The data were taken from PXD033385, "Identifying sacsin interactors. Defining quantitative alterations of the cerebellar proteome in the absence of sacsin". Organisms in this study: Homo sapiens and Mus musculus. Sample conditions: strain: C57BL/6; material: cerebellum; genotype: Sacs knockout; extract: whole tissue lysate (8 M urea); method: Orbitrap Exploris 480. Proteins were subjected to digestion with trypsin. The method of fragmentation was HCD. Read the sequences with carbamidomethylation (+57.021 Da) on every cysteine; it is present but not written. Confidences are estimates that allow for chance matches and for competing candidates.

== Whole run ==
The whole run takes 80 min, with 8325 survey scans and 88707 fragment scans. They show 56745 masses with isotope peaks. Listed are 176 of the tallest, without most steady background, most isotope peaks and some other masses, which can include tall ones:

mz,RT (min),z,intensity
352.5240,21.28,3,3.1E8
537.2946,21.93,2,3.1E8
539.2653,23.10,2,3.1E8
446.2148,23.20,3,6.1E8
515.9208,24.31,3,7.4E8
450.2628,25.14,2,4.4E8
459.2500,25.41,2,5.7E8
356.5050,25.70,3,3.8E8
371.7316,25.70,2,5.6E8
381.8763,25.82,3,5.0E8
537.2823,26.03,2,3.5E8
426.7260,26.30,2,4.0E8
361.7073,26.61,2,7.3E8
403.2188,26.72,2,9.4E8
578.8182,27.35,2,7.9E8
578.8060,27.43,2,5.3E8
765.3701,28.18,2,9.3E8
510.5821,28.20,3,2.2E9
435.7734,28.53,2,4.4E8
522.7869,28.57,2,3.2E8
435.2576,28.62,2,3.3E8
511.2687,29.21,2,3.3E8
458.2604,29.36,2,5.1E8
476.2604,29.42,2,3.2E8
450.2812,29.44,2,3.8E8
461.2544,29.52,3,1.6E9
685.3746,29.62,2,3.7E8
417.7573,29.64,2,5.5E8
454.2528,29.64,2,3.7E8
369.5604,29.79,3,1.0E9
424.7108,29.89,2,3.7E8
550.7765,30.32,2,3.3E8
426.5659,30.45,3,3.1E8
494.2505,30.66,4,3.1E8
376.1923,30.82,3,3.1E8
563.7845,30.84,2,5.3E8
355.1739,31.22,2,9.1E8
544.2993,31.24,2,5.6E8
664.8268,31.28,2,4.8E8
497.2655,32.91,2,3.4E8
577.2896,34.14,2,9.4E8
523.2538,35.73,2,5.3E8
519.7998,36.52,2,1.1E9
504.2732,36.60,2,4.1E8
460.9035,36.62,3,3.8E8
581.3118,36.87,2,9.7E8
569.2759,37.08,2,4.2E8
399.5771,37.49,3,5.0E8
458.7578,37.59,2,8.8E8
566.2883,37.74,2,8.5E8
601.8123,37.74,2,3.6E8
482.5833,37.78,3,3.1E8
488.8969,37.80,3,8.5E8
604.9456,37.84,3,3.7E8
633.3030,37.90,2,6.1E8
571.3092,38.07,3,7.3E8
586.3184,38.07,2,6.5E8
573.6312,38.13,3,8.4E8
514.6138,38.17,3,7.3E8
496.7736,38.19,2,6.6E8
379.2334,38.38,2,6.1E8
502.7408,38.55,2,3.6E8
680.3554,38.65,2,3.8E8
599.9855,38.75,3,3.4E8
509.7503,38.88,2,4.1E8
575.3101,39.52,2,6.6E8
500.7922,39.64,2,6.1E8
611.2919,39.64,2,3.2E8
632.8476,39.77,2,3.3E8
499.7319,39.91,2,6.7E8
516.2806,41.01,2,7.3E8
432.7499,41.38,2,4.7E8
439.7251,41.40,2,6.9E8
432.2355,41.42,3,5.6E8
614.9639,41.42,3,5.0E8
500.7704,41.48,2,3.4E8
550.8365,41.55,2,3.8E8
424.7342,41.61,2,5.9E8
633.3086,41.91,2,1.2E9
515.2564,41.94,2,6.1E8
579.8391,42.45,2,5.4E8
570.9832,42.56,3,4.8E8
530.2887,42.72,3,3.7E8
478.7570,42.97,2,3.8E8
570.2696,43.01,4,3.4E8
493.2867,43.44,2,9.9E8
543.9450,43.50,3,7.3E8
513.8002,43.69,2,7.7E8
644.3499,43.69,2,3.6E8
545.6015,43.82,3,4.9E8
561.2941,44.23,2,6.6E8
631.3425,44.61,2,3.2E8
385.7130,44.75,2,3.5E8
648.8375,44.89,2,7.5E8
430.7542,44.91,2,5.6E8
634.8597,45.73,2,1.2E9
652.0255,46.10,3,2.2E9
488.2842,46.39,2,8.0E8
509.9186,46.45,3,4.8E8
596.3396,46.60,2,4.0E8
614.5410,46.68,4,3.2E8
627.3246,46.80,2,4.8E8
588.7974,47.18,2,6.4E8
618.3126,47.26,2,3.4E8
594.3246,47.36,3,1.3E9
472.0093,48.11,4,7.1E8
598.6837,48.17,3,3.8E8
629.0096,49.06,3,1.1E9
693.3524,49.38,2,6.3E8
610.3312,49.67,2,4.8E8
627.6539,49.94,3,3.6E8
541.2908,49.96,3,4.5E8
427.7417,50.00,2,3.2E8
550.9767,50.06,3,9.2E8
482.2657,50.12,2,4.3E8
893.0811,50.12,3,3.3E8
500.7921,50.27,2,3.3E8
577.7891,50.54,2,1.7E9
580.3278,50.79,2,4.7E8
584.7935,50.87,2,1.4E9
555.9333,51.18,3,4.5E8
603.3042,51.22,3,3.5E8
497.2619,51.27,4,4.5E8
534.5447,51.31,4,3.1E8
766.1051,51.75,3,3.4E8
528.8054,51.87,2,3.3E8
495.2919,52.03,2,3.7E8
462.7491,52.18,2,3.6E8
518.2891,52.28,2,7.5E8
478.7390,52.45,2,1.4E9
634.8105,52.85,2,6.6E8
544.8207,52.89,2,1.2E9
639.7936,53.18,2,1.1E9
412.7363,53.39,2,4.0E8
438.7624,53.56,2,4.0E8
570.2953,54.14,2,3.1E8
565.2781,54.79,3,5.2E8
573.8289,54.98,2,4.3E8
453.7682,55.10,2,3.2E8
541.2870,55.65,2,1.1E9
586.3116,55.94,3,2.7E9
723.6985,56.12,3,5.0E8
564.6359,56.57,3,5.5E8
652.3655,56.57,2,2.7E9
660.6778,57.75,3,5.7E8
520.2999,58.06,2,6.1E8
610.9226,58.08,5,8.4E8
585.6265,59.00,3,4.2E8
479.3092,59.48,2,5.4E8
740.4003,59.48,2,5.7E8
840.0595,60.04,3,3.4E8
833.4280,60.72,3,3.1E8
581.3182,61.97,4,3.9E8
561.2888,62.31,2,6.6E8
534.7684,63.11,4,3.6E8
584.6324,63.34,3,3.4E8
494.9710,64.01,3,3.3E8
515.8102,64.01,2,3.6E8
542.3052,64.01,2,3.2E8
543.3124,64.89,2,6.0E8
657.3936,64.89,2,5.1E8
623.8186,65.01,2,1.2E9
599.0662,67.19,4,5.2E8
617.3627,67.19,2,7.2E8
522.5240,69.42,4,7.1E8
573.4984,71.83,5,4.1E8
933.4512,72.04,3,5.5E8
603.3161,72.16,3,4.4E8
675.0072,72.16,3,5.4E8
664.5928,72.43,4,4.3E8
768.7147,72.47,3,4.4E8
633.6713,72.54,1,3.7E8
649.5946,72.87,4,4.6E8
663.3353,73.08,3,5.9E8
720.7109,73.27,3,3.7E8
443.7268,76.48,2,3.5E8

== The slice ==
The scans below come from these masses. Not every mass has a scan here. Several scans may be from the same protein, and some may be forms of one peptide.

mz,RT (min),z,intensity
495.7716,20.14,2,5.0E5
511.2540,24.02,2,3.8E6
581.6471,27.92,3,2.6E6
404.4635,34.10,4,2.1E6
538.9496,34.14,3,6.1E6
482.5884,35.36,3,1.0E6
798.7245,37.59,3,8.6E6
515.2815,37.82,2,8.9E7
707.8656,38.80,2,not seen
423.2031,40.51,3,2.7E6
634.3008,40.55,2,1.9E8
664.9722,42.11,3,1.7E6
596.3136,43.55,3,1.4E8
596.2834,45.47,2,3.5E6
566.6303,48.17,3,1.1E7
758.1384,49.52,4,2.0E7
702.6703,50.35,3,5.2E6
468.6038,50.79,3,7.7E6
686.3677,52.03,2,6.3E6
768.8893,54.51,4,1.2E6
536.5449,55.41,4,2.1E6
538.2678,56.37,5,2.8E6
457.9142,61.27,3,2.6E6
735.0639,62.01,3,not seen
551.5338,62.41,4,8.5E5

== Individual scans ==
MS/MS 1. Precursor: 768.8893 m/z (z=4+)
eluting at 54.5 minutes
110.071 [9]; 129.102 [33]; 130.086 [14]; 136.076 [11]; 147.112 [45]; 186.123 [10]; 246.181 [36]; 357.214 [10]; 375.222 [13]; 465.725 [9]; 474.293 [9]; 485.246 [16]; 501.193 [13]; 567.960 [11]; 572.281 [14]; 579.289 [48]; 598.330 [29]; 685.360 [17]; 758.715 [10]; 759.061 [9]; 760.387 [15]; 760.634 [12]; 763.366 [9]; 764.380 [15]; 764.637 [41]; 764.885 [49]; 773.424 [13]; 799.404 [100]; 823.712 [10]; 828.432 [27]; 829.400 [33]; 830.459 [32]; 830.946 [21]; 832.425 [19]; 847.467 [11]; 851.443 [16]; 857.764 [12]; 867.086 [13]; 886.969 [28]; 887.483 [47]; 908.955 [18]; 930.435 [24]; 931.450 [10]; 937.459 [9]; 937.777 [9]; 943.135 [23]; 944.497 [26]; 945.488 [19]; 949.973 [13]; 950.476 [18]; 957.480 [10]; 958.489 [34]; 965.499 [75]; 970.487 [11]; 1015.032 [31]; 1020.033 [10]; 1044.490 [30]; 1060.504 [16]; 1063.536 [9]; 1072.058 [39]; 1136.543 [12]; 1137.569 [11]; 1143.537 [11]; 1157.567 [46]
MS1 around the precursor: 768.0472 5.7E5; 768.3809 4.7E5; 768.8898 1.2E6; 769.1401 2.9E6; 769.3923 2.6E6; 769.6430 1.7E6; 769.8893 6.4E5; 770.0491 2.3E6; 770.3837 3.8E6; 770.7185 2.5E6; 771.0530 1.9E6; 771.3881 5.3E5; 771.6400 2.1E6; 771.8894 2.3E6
Peptide: (+43.01)-DRVALSNMNVIDRKPYPDDENLVEVK
Confidence: very low
Identified fragments:
- 799.404: b7
- 965.499: y16^2+
- 764.885: y13-NH3^2+
- 579.289: y10^2+
- 1157.567: y10
- 147.112: y1
- 764.637: prec-NH3^4+
- 1072.058: y18^2+
- 246.181: y2
- 958.489: b16^2+
- 129.102: y1-H2O
- 829.400: b21^3+
- 830.459: y7
- 1015.032: y17^2+
- 1044.490: b9
- 598.330: b5
- 828.432: b14^2+
- 930.435: b8
- 943.135: b24^3+
- 945.488: y8
- 908.955: y15^2+
- 950.476: b16-NH3^2+ isotope
- 685.360: b6
- 851.443: y14^2+
- 1060.504: y9
- 485.246: b4
- 764.380: b13^2+
- 572.281: b10^2+
- 130.086: y1-NH3
- 949.973: b16-NH3^2+
- 867.086: b22^3+
- 375.222: y3
- 1137.569: y19^2+
- 136.076: imm Y
- 1143.537: b10
- 567.960: y14^3+
- 357.214: y3-H2O
- 758.715: y19^3+
- 474.293: y4
- 465.725: b8^2+
- 1063.536: y18-NH3^2+

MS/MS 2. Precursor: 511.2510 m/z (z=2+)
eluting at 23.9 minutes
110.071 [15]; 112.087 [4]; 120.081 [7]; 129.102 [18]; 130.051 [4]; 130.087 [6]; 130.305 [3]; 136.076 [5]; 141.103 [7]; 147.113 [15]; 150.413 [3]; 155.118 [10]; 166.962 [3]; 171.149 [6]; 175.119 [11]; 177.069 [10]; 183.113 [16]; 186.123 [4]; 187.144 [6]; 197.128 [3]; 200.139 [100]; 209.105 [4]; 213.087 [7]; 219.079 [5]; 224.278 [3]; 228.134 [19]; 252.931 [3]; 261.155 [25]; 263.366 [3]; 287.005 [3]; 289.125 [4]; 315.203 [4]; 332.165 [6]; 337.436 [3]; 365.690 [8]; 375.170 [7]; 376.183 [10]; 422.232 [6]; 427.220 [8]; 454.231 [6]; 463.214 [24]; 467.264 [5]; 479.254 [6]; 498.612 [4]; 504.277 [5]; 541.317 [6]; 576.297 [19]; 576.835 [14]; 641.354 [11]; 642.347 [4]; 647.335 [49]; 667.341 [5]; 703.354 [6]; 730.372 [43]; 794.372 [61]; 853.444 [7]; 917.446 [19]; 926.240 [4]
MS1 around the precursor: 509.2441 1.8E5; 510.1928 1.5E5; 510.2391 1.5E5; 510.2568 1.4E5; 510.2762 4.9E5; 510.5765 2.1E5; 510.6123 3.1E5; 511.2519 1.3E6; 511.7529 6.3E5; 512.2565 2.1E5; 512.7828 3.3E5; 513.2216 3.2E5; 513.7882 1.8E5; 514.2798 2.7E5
Peptide: NIM(+15.99)ALSDGGK
Confidence: very high
Identified fragments:
- 200.139: a2
- 794.372: y8
- 647.335: y7
- 730.372: y8-CH4SO
- 261.155: y3
- 463.214: y5
- 576.297: y6
- 228.134: b2
- 129.102: y1-H2O
- 147.113: y1
- 376.183: y4
- 375.170: b3
- 479.254: prec-CH4SO^2+
- 332.165: internal IM(+15.99)A
- 422.232: y9-CH4SO^2+
- 130.087: y1-NH3
- 454.231: y9^2+
- 219.079: internal M(+15.99)A
- 186.123: y2-H2O

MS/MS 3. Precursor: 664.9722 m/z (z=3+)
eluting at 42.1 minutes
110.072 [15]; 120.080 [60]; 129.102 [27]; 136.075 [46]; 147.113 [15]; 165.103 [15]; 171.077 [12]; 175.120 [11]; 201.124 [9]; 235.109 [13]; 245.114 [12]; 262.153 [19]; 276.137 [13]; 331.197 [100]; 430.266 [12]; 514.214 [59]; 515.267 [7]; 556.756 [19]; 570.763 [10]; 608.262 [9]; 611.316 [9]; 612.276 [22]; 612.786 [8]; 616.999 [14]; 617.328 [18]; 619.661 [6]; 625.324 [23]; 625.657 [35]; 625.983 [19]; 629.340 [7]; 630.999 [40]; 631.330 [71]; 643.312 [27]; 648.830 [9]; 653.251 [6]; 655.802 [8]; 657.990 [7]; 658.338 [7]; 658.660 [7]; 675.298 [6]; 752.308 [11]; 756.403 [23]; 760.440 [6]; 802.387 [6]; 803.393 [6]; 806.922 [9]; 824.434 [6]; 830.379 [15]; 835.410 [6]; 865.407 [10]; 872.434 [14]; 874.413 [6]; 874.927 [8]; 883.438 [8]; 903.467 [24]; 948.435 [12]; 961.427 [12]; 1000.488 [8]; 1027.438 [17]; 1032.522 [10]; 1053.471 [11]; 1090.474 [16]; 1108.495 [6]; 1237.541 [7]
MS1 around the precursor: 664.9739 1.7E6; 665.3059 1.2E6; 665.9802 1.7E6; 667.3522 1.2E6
Peptide: KPMSQEEMEFIQRGGPE
Confidence: high
Identified fragments:
- 120.080: imm F
- 643.312: y6
- 903.467: y8
- 756.403: y7
- 1090.474: b9
- 830.379: b7
- 961.427: b8
- 245.114: y2
- 1032.522: y9
- 874.927: b15^2+
- 1237.541: b10
- 515.267: y5
- 802.387: a7

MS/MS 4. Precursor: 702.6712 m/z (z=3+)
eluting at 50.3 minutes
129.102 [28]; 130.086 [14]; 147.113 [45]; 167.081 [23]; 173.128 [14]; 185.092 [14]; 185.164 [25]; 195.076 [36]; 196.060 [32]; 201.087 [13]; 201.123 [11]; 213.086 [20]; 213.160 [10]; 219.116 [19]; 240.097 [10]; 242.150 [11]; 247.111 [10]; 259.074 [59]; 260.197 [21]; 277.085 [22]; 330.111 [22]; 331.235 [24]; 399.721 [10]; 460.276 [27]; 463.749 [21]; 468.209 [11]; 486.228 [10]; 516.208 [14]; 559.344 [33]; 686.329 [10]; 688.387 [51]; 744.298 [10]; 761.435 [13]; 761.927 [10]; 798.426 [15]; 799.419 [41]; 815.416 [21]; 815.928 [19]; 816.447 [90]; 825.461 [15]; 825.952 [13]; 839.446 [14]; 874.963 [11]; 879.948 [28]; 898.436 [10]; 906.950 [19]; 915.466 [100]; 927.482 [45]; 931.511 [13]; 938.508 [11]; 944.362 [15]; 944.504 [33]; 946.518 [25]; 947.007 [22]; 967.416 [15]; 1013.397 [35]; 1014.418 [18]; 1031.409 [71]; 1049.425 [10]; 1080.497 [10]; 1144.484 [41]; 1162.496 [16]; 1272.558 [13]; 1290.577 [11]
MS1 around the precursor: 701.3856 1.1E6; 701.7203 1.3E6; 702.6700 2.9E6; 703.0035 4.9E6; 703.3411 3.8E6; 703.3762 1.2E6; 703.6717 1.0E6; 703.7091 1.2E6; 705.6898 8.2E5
Peptide: EM(+15.99)AEERAESLQQEVEALK
Confidence: very high
Identified fragments:
- 915.466: y16^2+
- 816.447: y7
- 1031.409: b9-H2O
- 259.074: b2-H2O
- 688.387: y6
- 927.482: y8-NH3
- 147.113: y1
- 799.419: y7-NH3
- 1144.484: b10-H2O
- 944.504: y8
- 559.344: y5
- 879.948: y15^2+
- 129.102: y1-H2O
- 460.276: y4
- 331.235: y3
- 330.111: b3-H2O
- 277.085: b2
- 463.749: y8-H2O^2+
- 260.197: y2
- 213.086: b2-CH4SO
- 906.950: y16-NH3^2+
- 1162.496: b10
- 173.128: internal SL-CO
- 130.086: y1-NH3
- 516.208: b9-H2O^2+
- 1272.558: b11-H2O
- 201.087: internal AE
- 201.123: internal SL
- 242.150: internal LQ
- 399.721: y7-H2O^2+
- 744.298: b6-H2O
- 486.228: internal AEER
- 1049.425: b9

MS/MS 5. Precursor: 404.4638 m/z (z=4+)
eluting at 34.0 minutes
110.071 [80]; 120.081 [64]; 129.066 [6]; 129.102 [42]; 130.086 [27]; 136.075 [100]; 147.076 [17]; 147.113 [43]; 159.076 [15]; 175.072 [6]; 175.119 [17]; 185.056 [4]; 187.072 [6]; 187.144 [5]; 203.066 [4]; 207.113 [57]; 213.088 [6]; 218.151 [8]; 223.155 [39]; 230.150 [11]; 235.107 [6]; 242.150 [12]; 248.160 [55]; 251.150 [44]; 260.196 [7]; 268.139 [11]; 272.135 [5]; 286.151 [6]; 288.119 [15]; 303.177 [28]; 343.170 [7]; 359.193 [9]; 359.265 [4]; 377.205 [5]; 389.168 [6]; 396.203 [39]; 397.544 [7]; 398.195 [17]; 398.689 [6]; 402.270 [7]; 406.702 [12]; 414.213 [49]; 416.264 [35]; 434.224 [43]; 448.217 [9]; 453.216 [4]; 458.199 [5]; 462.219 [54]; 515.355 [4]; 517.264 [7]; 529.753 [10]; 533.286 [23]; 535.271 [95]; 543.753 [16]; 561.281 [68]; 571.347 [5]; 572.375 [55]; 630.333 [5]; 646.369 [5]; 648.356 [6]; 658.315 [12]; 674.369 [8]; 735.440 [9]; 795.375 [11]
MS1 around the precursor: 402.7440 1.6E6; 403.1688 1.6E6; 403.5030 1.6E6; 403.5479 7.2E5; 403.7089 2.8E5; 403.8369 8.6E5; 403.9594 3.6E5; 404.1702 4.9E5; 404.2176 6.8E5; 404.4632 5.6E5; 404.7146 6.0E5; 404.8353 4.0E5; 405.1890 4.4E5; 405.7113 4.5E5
Peptide: RDADSIHQYLLQR
Confidence: very high
Identified fragments:
- 136.075: imm Y
- 110.071: imm H
- 462.219: b8^2+
- 416.264: y3
- 303.177: y2
- 398.195: b7^2+
- 175.119: y1
- 543.753: b9^2+
- 658.315: b6
- 795.375: b7
- 343.170: b3
- 286.151: y2-NH3
- 458.199: b4
- 272.135: b2
- 453.216: b8-H2O^2+
Another precursor seems to contribute: HIYFITGETK, charge 3, m/z 403.55; its peaks: y1 147.113, y2 248.160, b2 251.150, y3 377.205, b3 414.213, y4 434.224, y5 535.271, b4 561.281, y6 648.356, b5 674.369

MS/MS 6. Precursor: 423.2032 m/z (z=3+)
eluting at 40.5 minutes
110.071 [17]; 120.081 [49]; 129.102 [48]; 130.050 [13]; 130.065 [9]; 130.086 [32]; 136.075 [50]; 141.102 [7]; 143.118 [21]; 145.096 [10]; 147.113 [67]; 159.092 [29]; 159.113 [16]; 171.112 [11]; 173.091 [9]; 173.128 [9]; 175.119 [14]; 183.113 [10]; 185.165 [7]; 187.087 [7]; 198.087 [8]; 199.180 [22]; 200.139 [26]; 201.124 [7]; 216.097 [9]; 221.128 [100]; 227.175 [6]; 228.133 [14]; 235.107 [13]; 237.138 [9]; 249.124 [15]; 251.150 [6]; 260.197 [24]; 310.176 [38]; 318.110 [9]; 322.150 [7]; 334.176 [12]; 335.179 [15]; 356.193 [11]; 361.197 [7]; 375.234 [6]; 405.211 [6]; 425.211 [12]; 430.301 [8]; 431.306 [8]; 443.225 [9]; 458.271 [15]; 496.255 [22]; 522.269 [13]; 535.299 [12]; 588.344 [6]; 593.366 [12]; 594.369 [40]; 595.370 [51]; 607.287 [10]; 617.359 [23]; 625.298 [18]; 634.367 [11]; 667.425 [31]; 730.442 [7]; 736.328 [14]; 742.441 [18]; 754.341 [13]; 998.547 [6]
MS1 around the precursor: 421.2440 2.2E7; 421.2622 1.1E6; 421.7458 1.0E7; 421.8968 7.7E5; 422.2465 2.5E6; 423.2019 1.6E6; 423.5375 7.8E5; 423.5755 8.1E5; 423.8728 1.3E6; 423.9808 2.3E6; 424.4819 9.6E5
Peptide: NLQSAEEWYK
Confidence: very high
Identified fragments:
- 147.113: y1
- 136.075: imm Y
- 129.102: y1-H2O
- 310.176: y2
- 130.086: y1-NH3
- 159.092: imm W
- 200.139: a2
- 496.255: y3
- 625.298: y4
- 736.328: y5-H2O
- 228.133: b2
- 754.341: y5
- 425.211: b4-H2O
- 356.193: b3
- 607.287: y4-H2O
- 443.225: b4

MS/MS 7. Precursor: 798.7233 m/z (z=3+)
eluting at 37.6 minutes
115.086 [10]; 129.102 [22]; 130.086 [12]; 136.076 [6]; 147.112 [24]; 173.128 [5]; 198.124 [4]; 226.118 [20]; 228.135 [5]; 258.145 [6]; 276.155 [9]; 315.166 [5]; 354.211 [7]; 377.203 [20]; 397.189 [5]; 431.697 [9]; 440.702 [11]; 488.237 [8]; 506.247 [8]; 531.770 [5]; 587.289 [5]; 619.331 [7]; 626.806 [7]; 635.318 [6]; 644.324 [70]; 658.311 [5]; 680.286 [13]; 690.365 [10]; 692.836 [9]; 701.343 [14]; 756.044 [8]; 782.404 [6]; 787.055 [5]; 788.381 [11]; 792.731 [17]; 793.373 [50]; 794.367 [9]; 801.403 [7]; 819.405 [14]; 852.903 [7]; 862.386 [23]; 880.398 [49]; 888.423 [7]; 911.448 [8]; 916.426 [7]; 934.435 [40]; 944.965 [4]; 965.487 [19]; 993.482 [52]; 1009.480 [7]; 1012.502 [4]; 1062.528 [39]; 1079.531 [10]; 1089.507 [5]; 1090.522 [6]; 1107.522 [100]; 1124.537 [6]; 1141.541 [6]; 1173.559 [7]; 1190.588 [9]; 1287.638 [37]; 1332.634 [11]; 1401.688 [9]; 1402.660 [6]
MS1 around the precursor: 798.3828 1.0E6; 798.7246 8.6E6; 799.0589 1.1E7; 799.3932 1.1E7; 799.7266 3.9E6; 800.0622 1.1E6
Peptide: ERACYLSINPQKDEALETEK
Confidence: very high
Identified fragments:
- 1107.522: b9
- 644.324: y11^2+
- 993.482: b8
- 793.373: b6
- 880.398: b7
- 934.435: y8
- 1062.528: y9
- 1287.638: y11
- 147.112: y1
- 862.386: b7-H2O
- 129.102: y1-H2O
- 377.203: y3
- 226.118: internal PQ
- 965.487: a8
- 701.343: y12^2+
- 819.405: y7
- 680.286: b5
- 130.086: y1-NH3
- 440.702: b7^2+
- 1332.634: b11
- 788.381: b13^2+
- 690.365: y6
- 1079.531: a9
- 1190.588: y10
- 276.155: y2
- 1401.688: y12
- 431.697: b7-H2O^2+
- 692.836: y12-NH3^2+
- 506.247: y4
- 488.237: y4-H2O
- 354.211: internal PQK
- 1173.559: y10-NH3
- 916.426: y8-H2O
- 1009.480: b17^2+
- 888.423: b15^2+
- 801.403: y14^2+
- 852.903: b14^2+
- 619.331: y5
- 136.076: imm Y
- 258.145: y2-H2O
- 635.318: y11-H2O^2+
- 1124.537: b19^2+
- 1089.507: b9-H2O
- 531.770: y9^2+
- 658.311: b11-NH3^2+
- 228.135: internal IN
- 315.166: internal SIN
- 587.289: y10-NH3^2+
- 397.189: b6^2+
- 944.965: b16^2+
- 198.124: internal PQ-CO

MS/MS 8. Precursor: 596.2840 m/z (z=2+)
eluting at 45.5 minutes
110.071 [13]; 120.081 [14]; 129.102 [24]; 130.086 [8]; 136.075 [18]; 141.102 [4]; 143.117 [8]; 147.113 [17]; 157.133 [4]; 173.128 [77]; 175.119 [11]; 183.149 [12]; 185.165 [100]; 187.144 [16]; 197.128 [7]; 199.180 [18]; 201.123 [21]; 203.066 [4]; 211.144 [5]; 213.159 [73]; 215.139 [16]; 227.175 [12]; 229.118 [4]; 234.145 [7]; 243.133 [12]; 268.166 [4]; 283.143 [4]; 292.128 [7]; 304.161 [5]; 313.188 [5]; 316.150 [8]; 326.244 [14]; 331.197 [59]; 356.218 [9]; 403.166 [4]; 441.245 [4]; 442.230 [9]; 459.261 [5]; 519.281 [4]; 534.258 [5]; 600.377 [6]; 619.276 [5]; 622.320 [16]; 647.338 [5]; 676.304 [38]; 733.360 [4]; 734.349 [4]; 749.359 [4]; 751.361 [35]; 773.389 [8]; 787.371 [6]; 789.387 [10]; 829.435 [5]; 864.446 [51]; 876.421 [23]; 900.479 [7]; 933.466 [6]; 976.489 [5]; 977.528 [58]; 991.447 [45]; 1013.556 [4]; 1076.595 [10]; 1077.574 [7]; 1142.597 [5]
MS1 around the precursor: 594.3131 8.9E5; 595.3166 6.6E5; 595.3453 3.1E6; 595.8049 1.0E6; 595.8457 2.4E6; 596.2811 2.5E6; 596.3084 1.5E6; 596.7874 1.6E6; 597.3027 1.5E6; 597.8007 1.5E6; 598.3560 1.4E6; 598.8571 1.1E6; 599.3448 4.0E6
Peptide: SLDSLGWEER
Confidence: very high
Identified fragments:
- 173.128: a2
- 991.447: y8
- 676.304: y5
- 876.421: y7
- 201.123: b2
- 175.119: y1
- 789.387: y6
- 316.150: b3
- 304.161: y2
Another precursor seems to contribute: IVILEYQPSK, charge 2, m/z 595.35; its peaks: y1 147.113, b2 213.159, y2 234.145, b3 326.244, y3 331.197, y5 622.320, y6 751.361, y7 864.446, y8 977.528, y9 1076.595

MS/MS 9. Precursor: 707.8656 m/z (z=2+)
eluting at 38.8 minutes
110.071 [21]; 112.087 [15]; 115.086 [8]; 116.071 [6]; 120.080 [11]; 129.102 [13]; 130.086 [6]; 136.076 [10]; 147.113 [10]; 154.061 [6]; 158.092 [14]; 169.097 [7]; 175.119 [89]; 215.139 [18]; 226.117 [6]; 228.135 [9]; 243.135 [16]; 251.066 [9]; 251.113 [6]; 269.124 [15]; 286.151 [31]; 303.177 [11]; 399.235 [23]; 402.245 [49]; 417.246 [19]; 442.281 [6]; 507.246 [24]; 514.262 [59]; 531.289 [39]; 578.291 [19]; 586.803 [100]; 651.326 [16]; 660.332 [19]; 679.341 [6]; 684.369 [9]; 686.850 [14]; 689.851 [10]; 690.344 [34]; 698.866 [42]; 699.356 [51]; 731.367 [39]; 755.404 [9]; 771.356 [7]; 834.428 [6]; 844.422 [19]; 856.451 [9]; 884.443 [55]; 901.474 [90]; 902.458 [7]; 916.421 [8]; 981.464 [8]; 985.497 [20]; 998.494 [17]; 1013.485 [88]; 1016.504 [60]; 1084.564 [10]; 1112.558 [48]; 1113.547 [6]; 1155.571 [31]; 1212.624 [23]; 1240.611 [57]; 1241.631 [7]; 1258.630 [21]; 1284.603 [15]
Peptide: LERDGLAEEVQR
Confidence: very high
Identified fragments:
- 586.803: y10^2+
- 901.474: y8
- 175.119: y1
- 1013.485: b9
- 1016.504: y9
- 514.262: b4
- 1240.611: b11
- 884.443: b8
- 699.356: prec-NH3^2+
- 402.245: y3
- 1112.558: b10
- 698.866: prec-H2O^2+
- 731.367: y6
- 531.289: y4
- 1155.571: y10-NH3
- 286.151: y2-NH3
- 507.246: b9^2+
- 399.235: b3
- 1212.624: a11
- 985.497: a9
- 578.291: y10-NH3^2+
- 660.332: y5
- 215.139: a2
- 998.494: y9-H2O
- 651.326: y11^2+
- 243.135: b2
- 112.087: imm R-NH3
- 1284.603: y11-NH3
- 158.092: y1-NH3
- 303.177: y2
- 1084.564: a10
- 684.369: b6
- 228.135: internal VQ
- 755.404: b7
- 856.451: a8

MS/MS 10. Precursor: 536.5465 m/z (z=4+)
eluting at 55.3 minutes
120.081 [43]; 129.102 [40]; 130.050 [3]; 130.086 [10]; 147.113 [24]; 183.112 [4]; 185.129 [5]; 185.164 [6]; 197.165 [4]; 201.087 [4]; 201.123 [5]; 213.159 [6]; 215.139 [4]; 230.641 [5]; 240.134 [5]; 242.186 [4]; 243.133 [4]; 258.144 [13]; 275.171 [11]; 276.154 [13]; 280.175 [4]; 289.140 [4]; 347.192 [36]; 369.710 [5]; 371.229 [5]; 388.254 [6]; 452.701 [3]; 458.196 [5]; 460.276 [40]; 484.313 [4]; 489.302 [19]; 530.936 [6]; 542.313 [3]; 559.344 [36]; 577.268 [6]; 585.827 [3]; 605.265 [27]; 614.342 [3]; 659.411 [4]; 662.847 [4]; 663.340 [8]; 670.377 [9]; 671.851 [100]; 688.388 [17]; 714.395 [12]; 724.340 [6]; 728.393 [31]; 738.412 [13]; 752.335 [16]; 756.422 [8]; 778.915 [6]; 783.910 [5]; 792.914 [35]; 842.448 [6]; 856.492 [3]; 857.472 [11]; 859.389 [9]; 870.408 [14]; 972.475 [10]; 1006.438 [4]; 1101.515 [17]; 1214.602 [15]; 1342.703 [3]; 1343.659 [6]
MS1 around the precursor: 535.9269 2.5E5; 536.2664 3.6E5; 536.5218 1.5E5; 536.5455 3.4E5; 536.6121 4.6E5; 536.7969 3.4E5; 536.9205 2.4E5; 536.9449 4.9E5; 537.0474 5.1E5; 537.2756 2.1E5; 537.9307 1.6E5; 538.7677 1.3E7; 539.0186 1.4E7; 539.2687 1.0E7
Peptide: KLELSENRISGDLEVLAEK
Confidence: very high
Identified fragments:
- 671.851: b12^2+
- 460.276: y4
- 129.102: y1-H2O
- 347.192: y3
- 559.344: y5
- 792.914: b14^2+
- 728.393: b13^2+
- 147.113: y1
- 688.388: y6
- 276.154: y2
- 258.144: y2-H2O
- 130.086: y1-NH3
- 670.377: y6-H2O
- 663.340: b12-NH3^2+
- 185.164: internal VL-CO
- 842.448: b15^2+
- 213.159: internal VL
- 230.641: y4^2+
- 185.129: internal LA
- 201.123: internal LS
- 783.910: b14-H2O^2+
- 371.229: b3
- 243.133: internal LE
- 242.186: b2
- 215.139: internal LE-CO
- 662.847: b12-H2O^2+
- 183.112: internal LS-H2O
- 280.175: y5^2+
- 484.313: b4
- 201.087: internal AE
- 1342.703: b12
- 614.342: b11^2+
- 542.313: b9^2+
- 585.827: b10^2+

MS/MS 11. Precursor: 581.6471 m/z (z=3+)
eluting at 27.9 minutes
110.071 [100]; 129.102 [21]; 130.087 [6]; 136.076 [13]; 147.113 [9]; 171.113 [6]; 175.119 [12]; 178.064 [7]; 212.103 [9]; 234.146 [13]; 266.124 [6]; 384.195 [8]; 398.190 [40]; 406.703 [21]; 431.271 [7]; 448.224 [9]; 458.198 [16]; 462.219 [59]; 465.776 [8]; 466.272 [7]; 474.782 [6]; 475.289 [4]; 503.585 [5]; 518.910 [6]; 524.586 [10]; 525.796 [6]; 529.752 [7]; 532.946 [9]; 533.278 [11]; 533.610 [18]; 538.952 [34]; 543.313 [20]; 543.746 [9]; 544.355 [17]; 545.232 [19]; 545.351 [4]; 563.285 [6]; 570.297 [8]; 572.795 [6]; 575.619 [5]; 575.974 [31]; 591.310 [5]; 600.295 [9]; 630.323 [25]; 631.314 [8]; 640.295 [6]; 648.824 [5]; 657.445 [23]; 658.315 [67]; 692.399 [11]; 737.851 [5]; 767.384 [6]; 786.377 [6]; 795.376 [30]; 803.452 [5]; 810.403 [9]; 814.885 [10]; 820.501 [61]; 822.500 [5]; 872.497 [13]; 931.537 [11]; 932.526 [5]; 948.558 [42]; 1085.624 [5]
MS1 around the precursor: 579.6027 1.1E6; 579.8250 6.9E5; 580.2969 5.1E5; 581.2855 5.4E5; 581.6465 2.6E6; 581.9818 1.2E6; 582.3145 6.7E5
Relative to scan 5, this peptide measures about 128.09 Da heavier. The peaks in common include that scan's b4, b6, b7, b7^2+, b8^2+ and b9^2+. Moved by the same mass: that scan's y2 to 431.271 (y3 here), y3 to 544.355 (y4 here).
Peptide: RDADSIHQYLLQRK
Confidence: very high
Identified fragments:
- 110.071: imm H
- 658.315: b6
- 820.501: y6
- 462.219: b8^2+
- 948.558: y7
- 398.190: b7^2+
- 575.974: prec-NH3^3+
- 795.376: b7
- 630.323: a6
- 657.445: y5
- 129.102: y1-H2O
- 543.313: y8^2+
- 545.232: b5
- 544.355: y4
- 458.198: b4
- 136.076: imm Y
- 931.537: y7-NH3
- 543.746: b9^2+
- 600.295: b10^2+
- 147.113: y1
- 431.271: y3
- 466.272: y7-NH3^2+
- 640.295: b6-H2O
- 474.782: y7^2+
- 130.087: y1-NH3
- 266.124: internal HQ
- 1085.624: y8

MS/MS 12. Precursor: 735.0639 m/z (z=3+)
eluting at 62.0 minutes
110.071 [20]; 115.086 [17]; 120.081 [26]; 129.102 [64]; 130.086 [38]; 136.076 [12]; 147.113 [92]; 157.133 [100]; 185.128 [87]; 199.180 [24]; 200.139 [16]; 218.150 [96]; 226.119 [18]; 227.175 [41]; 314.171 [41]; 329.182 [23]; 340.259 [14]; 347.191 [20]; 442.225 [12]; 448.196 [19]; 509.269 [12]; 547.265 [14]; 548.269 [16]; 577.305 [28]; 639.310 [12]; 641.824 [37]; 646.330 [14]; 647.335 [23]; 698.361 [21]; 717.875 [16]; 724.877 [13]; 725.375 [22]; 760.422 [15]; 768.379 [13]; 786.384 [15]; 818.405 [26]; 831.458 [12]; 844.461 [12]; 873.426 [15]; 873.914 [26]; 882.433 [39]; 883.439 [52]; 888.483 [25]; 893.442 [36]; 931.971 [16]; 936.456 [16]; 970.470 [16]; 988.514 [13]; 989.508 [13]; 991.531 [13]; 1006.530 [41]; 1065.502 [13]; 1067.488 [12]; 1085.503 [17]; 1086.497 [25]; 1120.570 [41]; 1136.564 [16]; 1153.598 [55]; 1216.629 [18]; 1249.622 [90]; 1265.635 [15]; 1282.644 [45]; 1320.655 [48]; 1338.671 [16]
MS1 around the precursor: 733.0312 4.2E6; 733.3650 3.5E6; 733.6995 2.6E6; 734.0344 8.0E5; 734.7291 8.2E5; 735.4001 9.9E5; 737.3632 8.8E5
Peptide: LLLVQTGSSSPCLDLSRLDK via the M+1 peak
Confidence: high
Identified fragments:
- 147.113: y1
- 129.102: y1-H2O
- 227.175: b2
- 882.433: y16^2+
- 130.086: y1-NH3
- 818.405: y15^2+
- 873.914: y16-NH3^2+
- 199.180: a2
- 1216.629: y10
- 931.971: y17^2+
- 873.426: y16-H2O^2+
- 340.259: b3
- 988.514: y18^2+

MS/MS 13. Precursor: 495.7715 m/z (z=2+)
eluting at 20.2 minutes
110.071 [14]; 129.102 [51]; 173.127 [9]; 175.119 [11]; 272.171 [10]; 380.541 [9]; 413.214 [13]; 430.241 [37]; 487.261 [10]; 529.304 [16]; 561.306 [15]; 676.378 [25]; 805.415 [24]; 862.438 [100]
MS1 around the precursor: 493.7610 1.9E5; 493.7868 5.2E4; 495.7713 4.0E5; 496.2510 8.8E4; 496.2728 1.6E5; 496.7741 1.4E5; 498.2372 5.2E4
Peptide: KGEFVPGTR
Confidence: very high
Identified fragments:
- 862.438: y8
- 430.241: y4
- 676.378: y6
- 805.415: y7
- 529.304: y5
- 561.306: b5
- 413.214: y4-NH3
- 175.119: y1
- 487.261: prec-NH3^2+

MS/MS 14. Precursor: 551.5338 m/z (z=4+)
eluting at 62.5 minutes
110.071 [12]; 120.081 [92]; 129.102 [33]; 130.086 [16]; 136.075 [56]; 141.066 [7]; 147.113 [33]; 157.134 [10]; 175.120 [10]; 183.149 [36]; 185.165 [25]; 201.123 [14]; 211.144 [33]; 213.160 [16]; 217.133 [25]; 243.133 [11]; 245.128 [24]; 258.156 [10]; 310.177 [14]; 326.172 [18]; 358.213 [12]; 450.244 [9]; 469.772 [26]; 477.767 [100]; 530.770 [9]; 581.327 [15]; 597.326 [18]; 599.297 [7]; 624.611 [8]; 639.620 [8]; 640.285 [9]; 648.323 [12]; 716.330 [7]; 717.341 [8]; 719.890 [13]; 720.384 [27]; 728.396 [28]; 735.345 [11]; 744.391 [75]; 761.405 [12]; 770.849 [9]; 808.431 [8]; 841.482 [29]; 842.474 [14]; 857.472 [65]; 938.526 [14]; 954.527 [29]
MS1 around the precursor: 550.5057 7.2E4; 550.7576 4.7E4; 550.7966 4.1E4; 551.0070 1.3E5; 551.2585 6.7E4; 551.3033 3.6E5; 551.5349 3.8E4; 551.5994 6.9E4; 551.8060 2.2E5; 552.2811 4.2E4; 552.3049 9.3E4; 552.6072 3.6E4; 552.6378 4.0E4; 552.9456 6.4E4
Peptide: unknown

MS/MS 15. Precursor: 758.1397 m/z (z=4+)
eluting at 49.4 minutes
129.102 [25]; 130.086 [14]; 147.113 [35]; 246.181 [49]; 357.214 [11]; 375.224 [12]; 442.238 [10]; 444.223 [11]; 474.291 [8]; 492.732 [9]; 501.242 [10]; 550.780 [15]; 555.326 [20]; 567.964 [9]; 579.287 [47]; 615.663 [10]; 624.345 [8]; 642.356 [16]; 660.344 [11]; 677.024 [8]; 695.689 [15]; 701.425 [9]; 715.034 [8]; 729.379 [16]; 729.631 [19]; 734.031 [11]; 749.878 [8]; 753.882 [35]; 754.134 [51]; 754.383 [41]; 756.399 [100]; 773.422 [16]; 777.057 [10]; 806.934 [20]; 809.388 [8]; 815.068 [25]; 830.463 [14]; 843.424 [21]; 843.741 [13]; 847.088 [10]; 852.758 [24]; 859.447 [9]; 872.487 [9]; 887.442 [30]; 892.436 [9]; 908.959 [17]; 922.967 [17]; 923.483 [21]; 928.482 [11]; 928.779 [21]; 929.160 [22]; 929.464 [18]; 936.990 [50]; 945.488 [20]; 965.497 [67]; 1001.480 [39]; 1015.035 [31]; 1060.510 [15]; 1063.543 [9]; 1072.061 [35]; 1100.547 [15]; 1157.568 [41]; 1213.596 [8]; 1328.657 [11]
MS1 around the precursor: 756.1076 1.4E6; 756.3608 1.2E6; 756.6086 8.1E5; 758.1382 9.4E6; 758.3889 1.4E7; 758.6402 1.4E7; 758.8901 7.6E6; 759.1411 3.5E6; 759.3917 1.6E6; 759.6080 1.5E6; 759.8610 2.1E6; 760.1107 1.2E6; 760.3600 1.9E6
Peptide: DRVALSNMNVIDRKPYPDDENLVEVK
Confidence: very high
Identified fragments:
- 756.399: b7
- 965.497: y16^2+
- 754.134: prec-NH3^4+ isotope
- 936.990: b16^2+
- 246.181: y2
- 579.287: y10^2+
- 754.383: prec-NH3^4+ 2nd isotope
- 1157.568: y10
- 1001.480: b9
- 753.882: prec-NH3^4+
- 1072.061: y18^2+
- 147.113: y1
- 1015.035: y17^2+
- 887.442: b8
- 129.102: y1-H2O
- 815.068: b21^3+
- 852.758: b22^3+
- 928.779: b24^3+
- 555.326: b5
- 945.488: y8
- 806.934: b14^2+
- 729.631: y25^4+ isotope
- 908.959: y15^2+
- 729.379: y25^4+
- 642.356: b6
- 1100.547: b10
- 550.780: b10^2+
- 1060.510: y9
- 695.689: b18^3+
- 130.086: y1-NH3
- 830.463: y7
- 375.224: y3
- 444.223: b8^2+
- 928.482: b16-NH3^2+
- 734.031: b19^3+
- 1328.657: b12
- 357.214: y3-H2O
- 501.242: b9^2+
- 442.238: b4
- 777.057: b20^3+
- 859.447: a8
- 1063.543: y18-NH3^2+
- 701.425: y6
- 567.964: y14^3+
- 492.732: b9-NH3^2+
- 474.291: y4
- 677.024: y17^3+
- 624.345: b6-H2O
- 715.034: y18^3+

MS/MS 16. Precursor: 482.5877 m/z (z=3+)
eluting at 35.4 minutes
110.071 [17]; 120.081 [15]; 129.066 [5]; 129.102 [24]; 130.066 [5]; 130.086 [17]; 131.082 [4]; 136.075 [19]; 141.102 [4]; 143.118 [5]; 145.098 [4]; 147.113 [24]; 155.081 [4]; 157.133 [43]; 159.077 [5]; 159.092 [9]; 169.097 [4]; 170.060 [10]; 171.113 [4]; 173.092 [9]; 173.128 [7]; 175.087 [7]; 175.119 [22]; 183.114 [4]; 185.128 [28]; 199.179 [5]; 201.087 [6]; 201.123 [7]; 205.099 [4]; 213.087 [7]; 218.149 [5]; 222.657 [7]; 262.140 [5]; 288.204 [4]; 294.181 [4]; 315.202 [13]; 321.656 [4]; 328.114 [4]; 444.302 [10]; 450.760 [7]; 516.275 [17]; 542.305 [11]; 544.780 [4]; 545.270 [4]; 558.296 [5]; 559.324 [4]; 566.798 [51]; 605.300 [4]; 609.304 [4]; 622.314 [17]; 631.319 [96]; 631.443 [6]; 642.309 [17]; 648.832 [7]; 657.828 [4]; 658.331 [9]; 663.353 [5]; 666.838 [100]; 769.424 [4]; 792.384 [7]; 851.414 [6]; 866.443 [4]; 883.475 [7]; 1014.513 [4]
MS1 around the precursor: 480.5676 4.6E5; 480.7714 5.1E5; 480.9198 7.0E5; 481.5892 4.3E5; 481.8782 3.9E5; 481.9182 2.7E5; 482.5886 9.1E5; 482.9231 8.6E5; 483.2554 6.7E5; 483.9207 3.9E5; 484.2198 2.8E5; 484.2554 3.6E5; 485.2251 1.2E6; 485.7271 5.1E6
Peptide: LAETMNNIDRLR
Confidence: very high
Identified fragments:
- 666.838: y11^2+
- 631.319: y10^2+
- 566.798: y9^2+
- 157.133: a2
- 185.128: b2
- 175.119: y1
- 622.314: y10-H2O^2+
- 516.275: y8^2+
- 542.305: y4-NH3
- 444.302: y3
- 658.331: y11-NH3^2+
- 173.092: internal AE-CO
- 883.475: y7-NH3
- 222.657: y3^2+
- 201.087: internal AE
- 769.424: y6-NH3
- 1014.513: y8-NH3
- 559.324: y4
- 288.204: y2
- 657.828: y11-H2O^2+

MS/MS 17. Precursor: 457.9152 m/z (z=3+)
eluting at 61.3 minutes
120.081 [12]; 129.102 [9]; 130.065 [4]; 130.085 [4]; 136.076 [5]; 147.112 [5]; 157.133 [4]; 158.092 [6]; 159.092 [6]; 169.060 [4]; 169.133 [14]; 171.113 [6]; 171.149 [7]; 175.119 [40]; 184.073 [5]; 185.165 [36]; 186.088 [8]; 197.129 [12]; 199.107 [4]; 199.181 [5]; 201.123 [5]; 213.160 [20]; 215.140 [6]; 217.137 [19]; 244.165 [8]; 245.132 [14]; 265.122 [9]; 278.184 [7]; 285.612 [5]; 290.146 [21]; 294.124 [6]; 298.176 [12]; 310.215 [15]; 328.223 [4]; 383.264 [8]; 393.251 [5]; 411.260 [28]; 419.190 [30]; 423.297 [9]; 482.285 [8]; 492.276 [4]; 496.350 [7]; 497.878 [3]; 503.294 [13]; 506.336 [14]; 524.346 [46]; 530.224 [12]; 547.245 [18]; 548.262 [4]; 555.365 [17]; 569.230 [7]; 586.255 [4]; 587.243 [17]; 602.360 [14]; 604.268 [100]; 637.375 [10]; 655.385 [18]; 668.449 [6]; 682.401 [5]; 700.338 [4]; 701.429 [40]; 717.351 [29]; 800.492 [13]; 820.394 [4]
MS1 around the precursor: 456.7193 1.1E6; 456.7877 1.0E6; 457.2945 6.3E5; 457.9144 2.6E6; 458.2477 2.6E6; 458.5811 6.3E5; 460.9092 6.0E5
Peptide: TPVLLMLGQEDR
Confidence: very high
Identified fragments:
- 604.268: y5
- 524.346: b5
- 175.119: y1
- 185.165: internal VL-CO
- 419.190: y3
- 717.351: y6
- 411.260: b4
- 290.146: y2
- 213.160: internal VL
- 217.137: internal LM-CO
- 547.245: y4
- 655.385: b6
- 587.243: y5-NH3
- 310.215: internal PVL
- 169.133: internal PV-CO
- 506.336: b5-H2O
- 245.132: internal LM
- 197.129: internal PV
- 298.176: b3
- 530.224: y4-NH3
- 637.375: b6-H2O
- 423.297: internal PVLL
- 265.122: y4-H2O^2+
- 383.264: a4
- 186.088: internal GQ
- 496.350: a5
- 171.113: a2
- 294.124: y5-NH3^2+
- 158.092: y1-NH3
- 393.251: b4-H2O
- 199.107: b2
- 586.255: y5-H2O

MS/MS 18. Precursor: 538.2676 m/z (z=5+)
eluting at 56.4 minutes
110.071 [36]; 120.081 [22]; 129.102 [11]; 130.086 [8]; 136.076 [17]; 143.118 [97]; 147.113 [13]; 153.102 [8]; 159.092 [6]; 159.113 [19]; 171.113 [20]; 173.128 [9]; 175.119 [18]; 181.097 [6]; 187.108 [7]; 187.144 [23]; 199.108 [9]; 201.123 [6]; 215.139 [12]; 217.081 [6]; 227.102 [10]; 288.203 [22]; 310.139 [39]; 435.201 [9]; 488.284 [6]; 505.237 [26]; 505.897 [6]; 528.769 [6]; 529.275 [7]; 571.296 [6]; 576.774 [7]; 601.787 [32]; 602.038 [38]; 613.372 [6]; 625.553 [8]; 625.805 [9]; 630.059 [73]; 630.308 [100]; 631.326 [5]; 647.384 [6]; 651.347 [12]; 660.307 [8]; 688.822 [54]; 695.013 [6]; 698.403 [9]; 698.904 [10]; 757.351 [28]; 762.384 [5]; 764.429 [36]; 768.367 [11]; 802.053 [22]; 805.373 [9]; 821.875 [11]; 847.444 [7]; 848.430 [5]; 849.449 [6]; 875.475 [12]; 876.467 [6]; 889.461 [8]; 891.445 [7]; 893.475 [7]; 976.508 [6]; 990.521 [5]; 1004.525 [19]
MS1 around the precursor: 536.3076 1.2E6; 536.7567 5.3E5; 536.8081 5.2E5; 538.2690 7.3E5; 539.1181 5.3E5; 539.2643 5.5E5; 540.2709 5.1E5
Peptide: GLLTIRYPMEHGVVRDWNDMER
Confidence: high
Identified fragments:
- 143.118: a2
- 688.822: y11^2+
- 110.071: imm H
- 757.351: y12^2+
- 505.237: y12^3+
- 802.053: y19^3+
- 171.113: b2
- 175.119: y1
- 136.076: imm Y
- 821.875: y13^2+
- 768.367: y18^3+
- 435.201: y3
- 660.307: y10^2+
- 153.102: b2-H2O
- 159.092: imm W

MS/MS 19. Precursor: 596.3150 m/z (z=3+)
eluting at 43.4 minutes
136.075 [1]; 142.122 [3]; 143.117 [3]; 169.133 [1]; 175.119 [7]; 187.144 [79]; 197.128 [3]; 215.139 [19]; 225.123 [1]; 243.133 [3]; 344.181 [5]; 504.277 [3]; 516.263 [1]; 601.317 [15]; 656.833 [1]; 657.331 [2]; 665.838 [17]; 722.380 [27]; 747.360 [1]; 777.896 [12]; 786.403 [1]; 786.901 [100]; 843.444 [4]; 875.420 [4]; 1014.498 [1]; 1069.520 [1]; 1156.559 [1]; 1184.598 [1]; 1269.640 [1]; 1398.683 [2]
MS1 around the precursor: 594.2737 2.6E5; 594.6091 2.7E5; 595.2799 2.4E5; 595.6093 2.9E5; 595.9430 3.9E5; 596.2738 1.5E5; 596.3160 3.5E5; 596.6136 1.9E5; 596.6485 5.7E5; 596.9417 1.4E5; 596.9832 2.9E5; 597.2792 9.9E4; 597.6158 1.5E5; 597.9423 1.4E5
Peptide: TIEIEGLRGANESLER
Confidence: very high
Identified fragments:
- 786.901: y14^2+
- 187.144: a2
- 722.380: y13^2+
- 215.139: b2
- 665.838: y12^2+
- 601.317: y11^2+
- 777.896: y14-H2O^2+
- 175.119: y1
- 344.181: b3
- 843.444: y15^2+
- 875.420: y8
- 504.277: y4
- 243.133: internal IE
- 197.128: b2-H2O
- 657.331: y12-NH3^2+
- 656.833: y12-H2O^2+
- 1014.498: y9-NH3
- 1184.598: y11-NH3
- 747.360: y6
- 225.123: internal IE-H2O
- 516.263: y9^2+

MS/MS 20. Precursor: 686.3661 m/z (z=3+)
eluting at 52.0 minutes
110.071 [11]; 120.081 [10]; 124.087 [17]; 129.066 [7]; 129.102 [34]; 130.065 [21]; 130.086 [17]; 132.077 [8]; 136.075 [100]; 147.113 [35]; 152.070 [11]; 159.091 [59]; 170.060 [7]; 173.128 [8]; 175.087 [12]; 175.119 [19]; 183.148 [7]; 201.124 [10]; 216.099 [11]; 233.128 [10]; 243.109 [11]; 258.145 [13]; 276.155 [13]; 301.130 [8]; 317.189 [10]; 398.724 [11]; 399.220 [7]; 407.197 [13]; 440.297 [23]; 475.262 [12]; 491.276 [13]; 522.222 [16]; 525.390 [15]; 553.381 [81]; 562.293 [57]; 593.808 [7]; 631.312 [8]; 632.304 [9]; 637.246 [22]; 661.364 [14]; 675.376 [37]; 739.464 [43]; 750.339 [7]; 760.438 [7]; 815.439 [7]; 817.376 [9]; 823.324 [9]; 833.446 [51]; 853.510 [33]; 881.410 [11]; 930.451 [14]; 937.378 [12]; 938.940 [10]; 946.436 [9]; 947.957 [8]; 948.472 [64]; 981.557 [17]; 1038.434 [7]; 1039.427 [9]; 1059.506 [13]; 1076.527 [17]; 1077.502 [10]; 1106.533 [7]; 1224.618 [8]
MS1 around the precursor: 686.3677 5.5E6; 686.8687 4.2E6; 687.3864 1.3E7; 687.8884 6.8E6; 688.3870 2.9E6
Peptide: RGLLLWNQQDGTLSATQR
Confidence: very high
Identified fragments:
- 553.381: b5
- 948.472: y9
- 159.091: imm W
- 562.293: y5
- 833.446: y8
- 739.464: b6
- 675.376: y6
- 853.510: b7
- 440.297: b4
- 175.119: y1
- 1076.527: y10
- 981.557: b8
- 930.451: y9-H2O
- 1059.506: y10-NH3
- 475.262: y4
- 243.109: internal NQ
- 201.124: internal LS
- 173.128: internal LS-CO
- 301.130: internal WN
- 815.439: y8-H2O

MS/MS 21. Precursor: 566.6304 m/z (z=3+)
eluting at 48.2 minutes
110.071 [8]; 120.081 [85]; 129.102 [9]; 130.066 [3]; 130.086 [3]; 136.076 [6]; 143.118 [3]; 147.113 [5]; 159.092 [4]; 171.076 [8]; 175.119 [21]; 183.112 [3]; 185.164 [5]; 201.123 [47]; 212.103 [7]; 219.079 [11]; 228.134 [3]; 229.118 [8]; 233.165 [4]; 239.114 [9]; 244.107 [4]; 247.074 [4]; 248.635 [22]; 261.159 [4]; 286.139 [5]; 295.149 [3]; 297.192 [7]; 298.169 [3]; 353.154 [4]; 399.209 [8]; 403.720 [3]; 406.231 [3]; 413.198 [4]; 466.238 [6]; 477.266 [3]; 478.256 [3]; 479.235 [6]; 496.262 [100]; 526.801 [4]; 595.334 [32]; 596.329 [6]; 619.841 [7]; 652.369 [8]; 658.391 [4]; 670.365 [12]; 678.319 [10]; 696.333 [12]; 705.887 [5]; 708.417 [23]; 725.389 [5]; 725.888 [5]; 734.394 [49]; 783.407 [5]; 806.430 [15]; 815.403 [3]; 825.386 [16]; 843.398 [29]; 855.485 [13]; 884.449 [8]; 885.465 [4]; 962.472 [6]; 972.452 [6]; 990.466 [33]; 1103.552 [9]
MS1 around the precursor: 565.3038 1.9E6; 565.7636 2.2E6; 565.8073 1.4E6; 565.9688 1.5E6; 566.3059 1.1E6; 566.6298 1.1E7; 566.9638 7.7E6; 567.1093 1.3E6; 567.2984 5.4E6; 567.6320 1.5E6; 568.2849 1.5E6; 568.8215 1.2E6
Peptide: THNIETFFIVPSHR
Confidence: very high
Identified fragments:
- 496.262: y4
- 120.081: imm F
- 990.466: b8
- 595.334: y5
- 843.398: b7
- 708.417: y6
- 248.635: y4^2+
- 175.119: y1
- 825.386: b7-H2O
- 855.485: y7
- 696.333: b6
- 678.319: b6-H2O
- 1103.552: b9
- 239.114: b2
- 110.071: imm H
- 399.209: y3
- 479.235: y4-NH3
- 962.472: a8
- 972.452: b8-H2O
- 466.238: b4
- 353.154: b3
- 233.165: internal FI-CO
- 261.159: internal FI
- 413.198: b7-H2O^2+
- 478.256: y4-H2O
- 298.169: y5^2+
- 295.149: y2-NH3
- 228.134: internal NI
- 815.403: a7
Another precursor seems to contribute: DMTMFVTASK, charge 2, m/z 565.76; its peaks: y1 147.113, b2 247.074, y4 406.231, y6 652.369, y7 783.407, y8 884.449

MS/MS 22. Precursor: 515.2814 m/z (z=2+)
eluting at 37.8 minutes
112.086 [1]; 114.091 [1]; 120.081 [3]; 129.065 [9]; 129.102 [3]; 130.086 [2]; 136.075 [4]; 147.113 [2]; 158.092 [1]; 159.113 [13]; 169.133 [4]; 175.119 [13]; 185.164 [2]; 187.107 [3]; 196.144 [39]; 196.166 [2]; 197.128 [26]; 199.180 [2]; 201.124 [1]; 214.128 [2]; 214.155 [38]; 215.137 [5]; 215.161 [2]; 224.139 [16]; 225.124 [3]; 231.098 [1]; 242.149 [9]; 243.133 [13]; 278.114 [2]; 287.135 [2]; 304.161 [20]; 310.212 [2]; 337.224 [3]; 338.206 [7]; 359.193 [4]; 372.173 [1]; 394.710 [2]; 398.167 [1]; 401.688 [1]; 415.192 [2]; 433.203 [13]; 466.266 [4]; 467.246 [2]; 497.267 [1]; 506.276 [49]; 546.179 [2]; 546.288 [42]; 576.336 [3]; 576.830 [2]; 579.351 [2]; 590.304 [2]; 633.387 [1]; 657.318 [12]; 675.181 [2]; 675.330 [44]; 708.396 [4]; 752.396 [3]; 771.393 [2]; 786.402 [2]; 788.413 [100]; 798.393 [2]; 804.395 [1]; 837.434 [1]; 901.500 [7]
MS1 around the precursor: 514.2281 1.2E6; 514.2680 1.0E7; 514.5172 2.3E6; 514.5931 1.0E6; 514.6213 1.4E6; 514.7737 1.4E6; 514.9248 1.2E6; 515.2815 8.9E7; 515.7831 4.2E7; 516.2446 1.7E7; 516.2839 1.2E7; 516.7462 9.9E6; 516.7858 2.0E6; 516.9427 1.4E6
Peptide: QILELEER
Confidence: very high
Identified fragments:
- 788.413: y6
- 506.276: prec-H2O^2+
- 675.330: y5
- 546.288: y4
- 214.155: a2
- 304.161: y2
- 224.139: b2-H2O
- 243.133: internal LE
- 175.119: y1
- 433.203: y3
- 657.318: y5-H2O
- 242.149: b2
- 901.500: y7
- 338.206: b3-NH3
- 215.137: internal LE-CO
- 708.396: b6-H2O
- 466.266: b4-H2O
- 337.224: b3-H2O
- 225.124: b2-NH3
- 287.135: y2-NH3
- 579.351: b5-H2O
- 771.393: y6-NH3
- 467.246: b4-NH3
- 415.192: y3-H2O
- 394.710: y6^2+
- 372.173: internal ELE
- 837.434: b7-H2O
- 158.092: y1-NH3
- 112.086: imm R-NH3

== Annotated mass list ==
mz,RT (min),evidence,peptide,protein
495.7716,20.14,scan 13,KGEFVPGTR,Nova1
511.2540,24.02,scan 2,NIM(+15.99)ALSDGGK,Calb1
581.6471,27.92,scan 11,RDADSIHQYLLQRK,Npepps
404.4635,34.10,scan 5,RDADSIHQYLLQR,Npepps
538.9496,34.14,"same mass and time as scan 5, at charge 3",RDADSIHQYLLQR,Npepps
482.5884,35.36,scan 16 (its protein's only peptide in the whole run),LAETMNNIDRLR,Fnbp1l (rests on one peptide)
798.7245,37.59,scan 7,ERACYLSINPQKDEALETEK,Actr1b
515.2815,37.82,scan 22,QILELEER,Ina
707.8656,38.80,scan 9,LERDGLAEEVQR,Ina
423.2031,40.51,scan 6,NLQSAEEWYK,Ina
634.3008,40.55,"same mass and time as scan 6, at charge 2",NLQSAEEWYK,Ina
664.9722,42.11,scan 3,KPMSQEEMEFIQRGGPE,Kgd4
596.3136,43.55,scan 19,TIEIEGLRGANESLER,Ina
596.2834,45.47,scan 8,SLDSLGWEER,Pank4
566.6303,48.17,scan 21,THNIETFFIVPSHR,Adcy1
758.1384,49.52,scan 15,DRVALSNMNVIDRKPYPDDENLVEVK,Npepps (or a close relative)
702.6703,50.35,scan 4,EM(+15.99)AEERAESLQQEVEALK,Dctn1
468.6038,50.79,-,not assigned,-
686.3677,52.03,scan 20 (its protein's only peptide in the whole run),RGLLLWNQQDGTLSATQR,Emc10 (rests on one peptide)
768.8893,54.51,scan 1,(+43.01)-DRVALSNMNVIDRKPYPDDENLVEVK (only a guess),"Npepps (or a close relative), if the peptide is right"
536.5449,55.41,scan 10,KLELSENRISGDLEVLAEK,Anp32a (or a close relative)
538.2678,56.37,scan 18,GLLTIRYPMEHGVVRDWNDMER,Actr1b
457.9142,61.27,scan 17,TPVLLMLGQEDR,Apeh
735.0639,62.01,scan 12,LLLVQTGSSSPCLDLSRLDK via the M+1 peak,a variant or close relative of Pank4
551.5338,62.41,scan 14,not assigned,-

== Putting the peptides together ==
- Scans 5, 11 and 15: 3 peptides of Puromycin-sensitive aminopeptidase (Npepps, Q11011). These scans cover residues 210-235 and 901-914 of its 920 residues. 1 of the peptides could also come from a close relative. Scan 1 may belong here too.
- Scans 6, 9, 19 and 22: 4 peptides of Alpha-internexin (Ina, P46660). These scans cover residues 166-177, 279-288 and 323-346 of its 501 residues.
- Scans 7 and 18: 2 peptides of Beta-centractin (Actr1b, Q8R5C5). These scans cover residues 67-88 and 219-238 of its 376 residues.
- Scans 8 and 12: 2 peptides of 4'-phosphopantetheine phosphatase (Pank4, Q80YV4) or of its close relatives.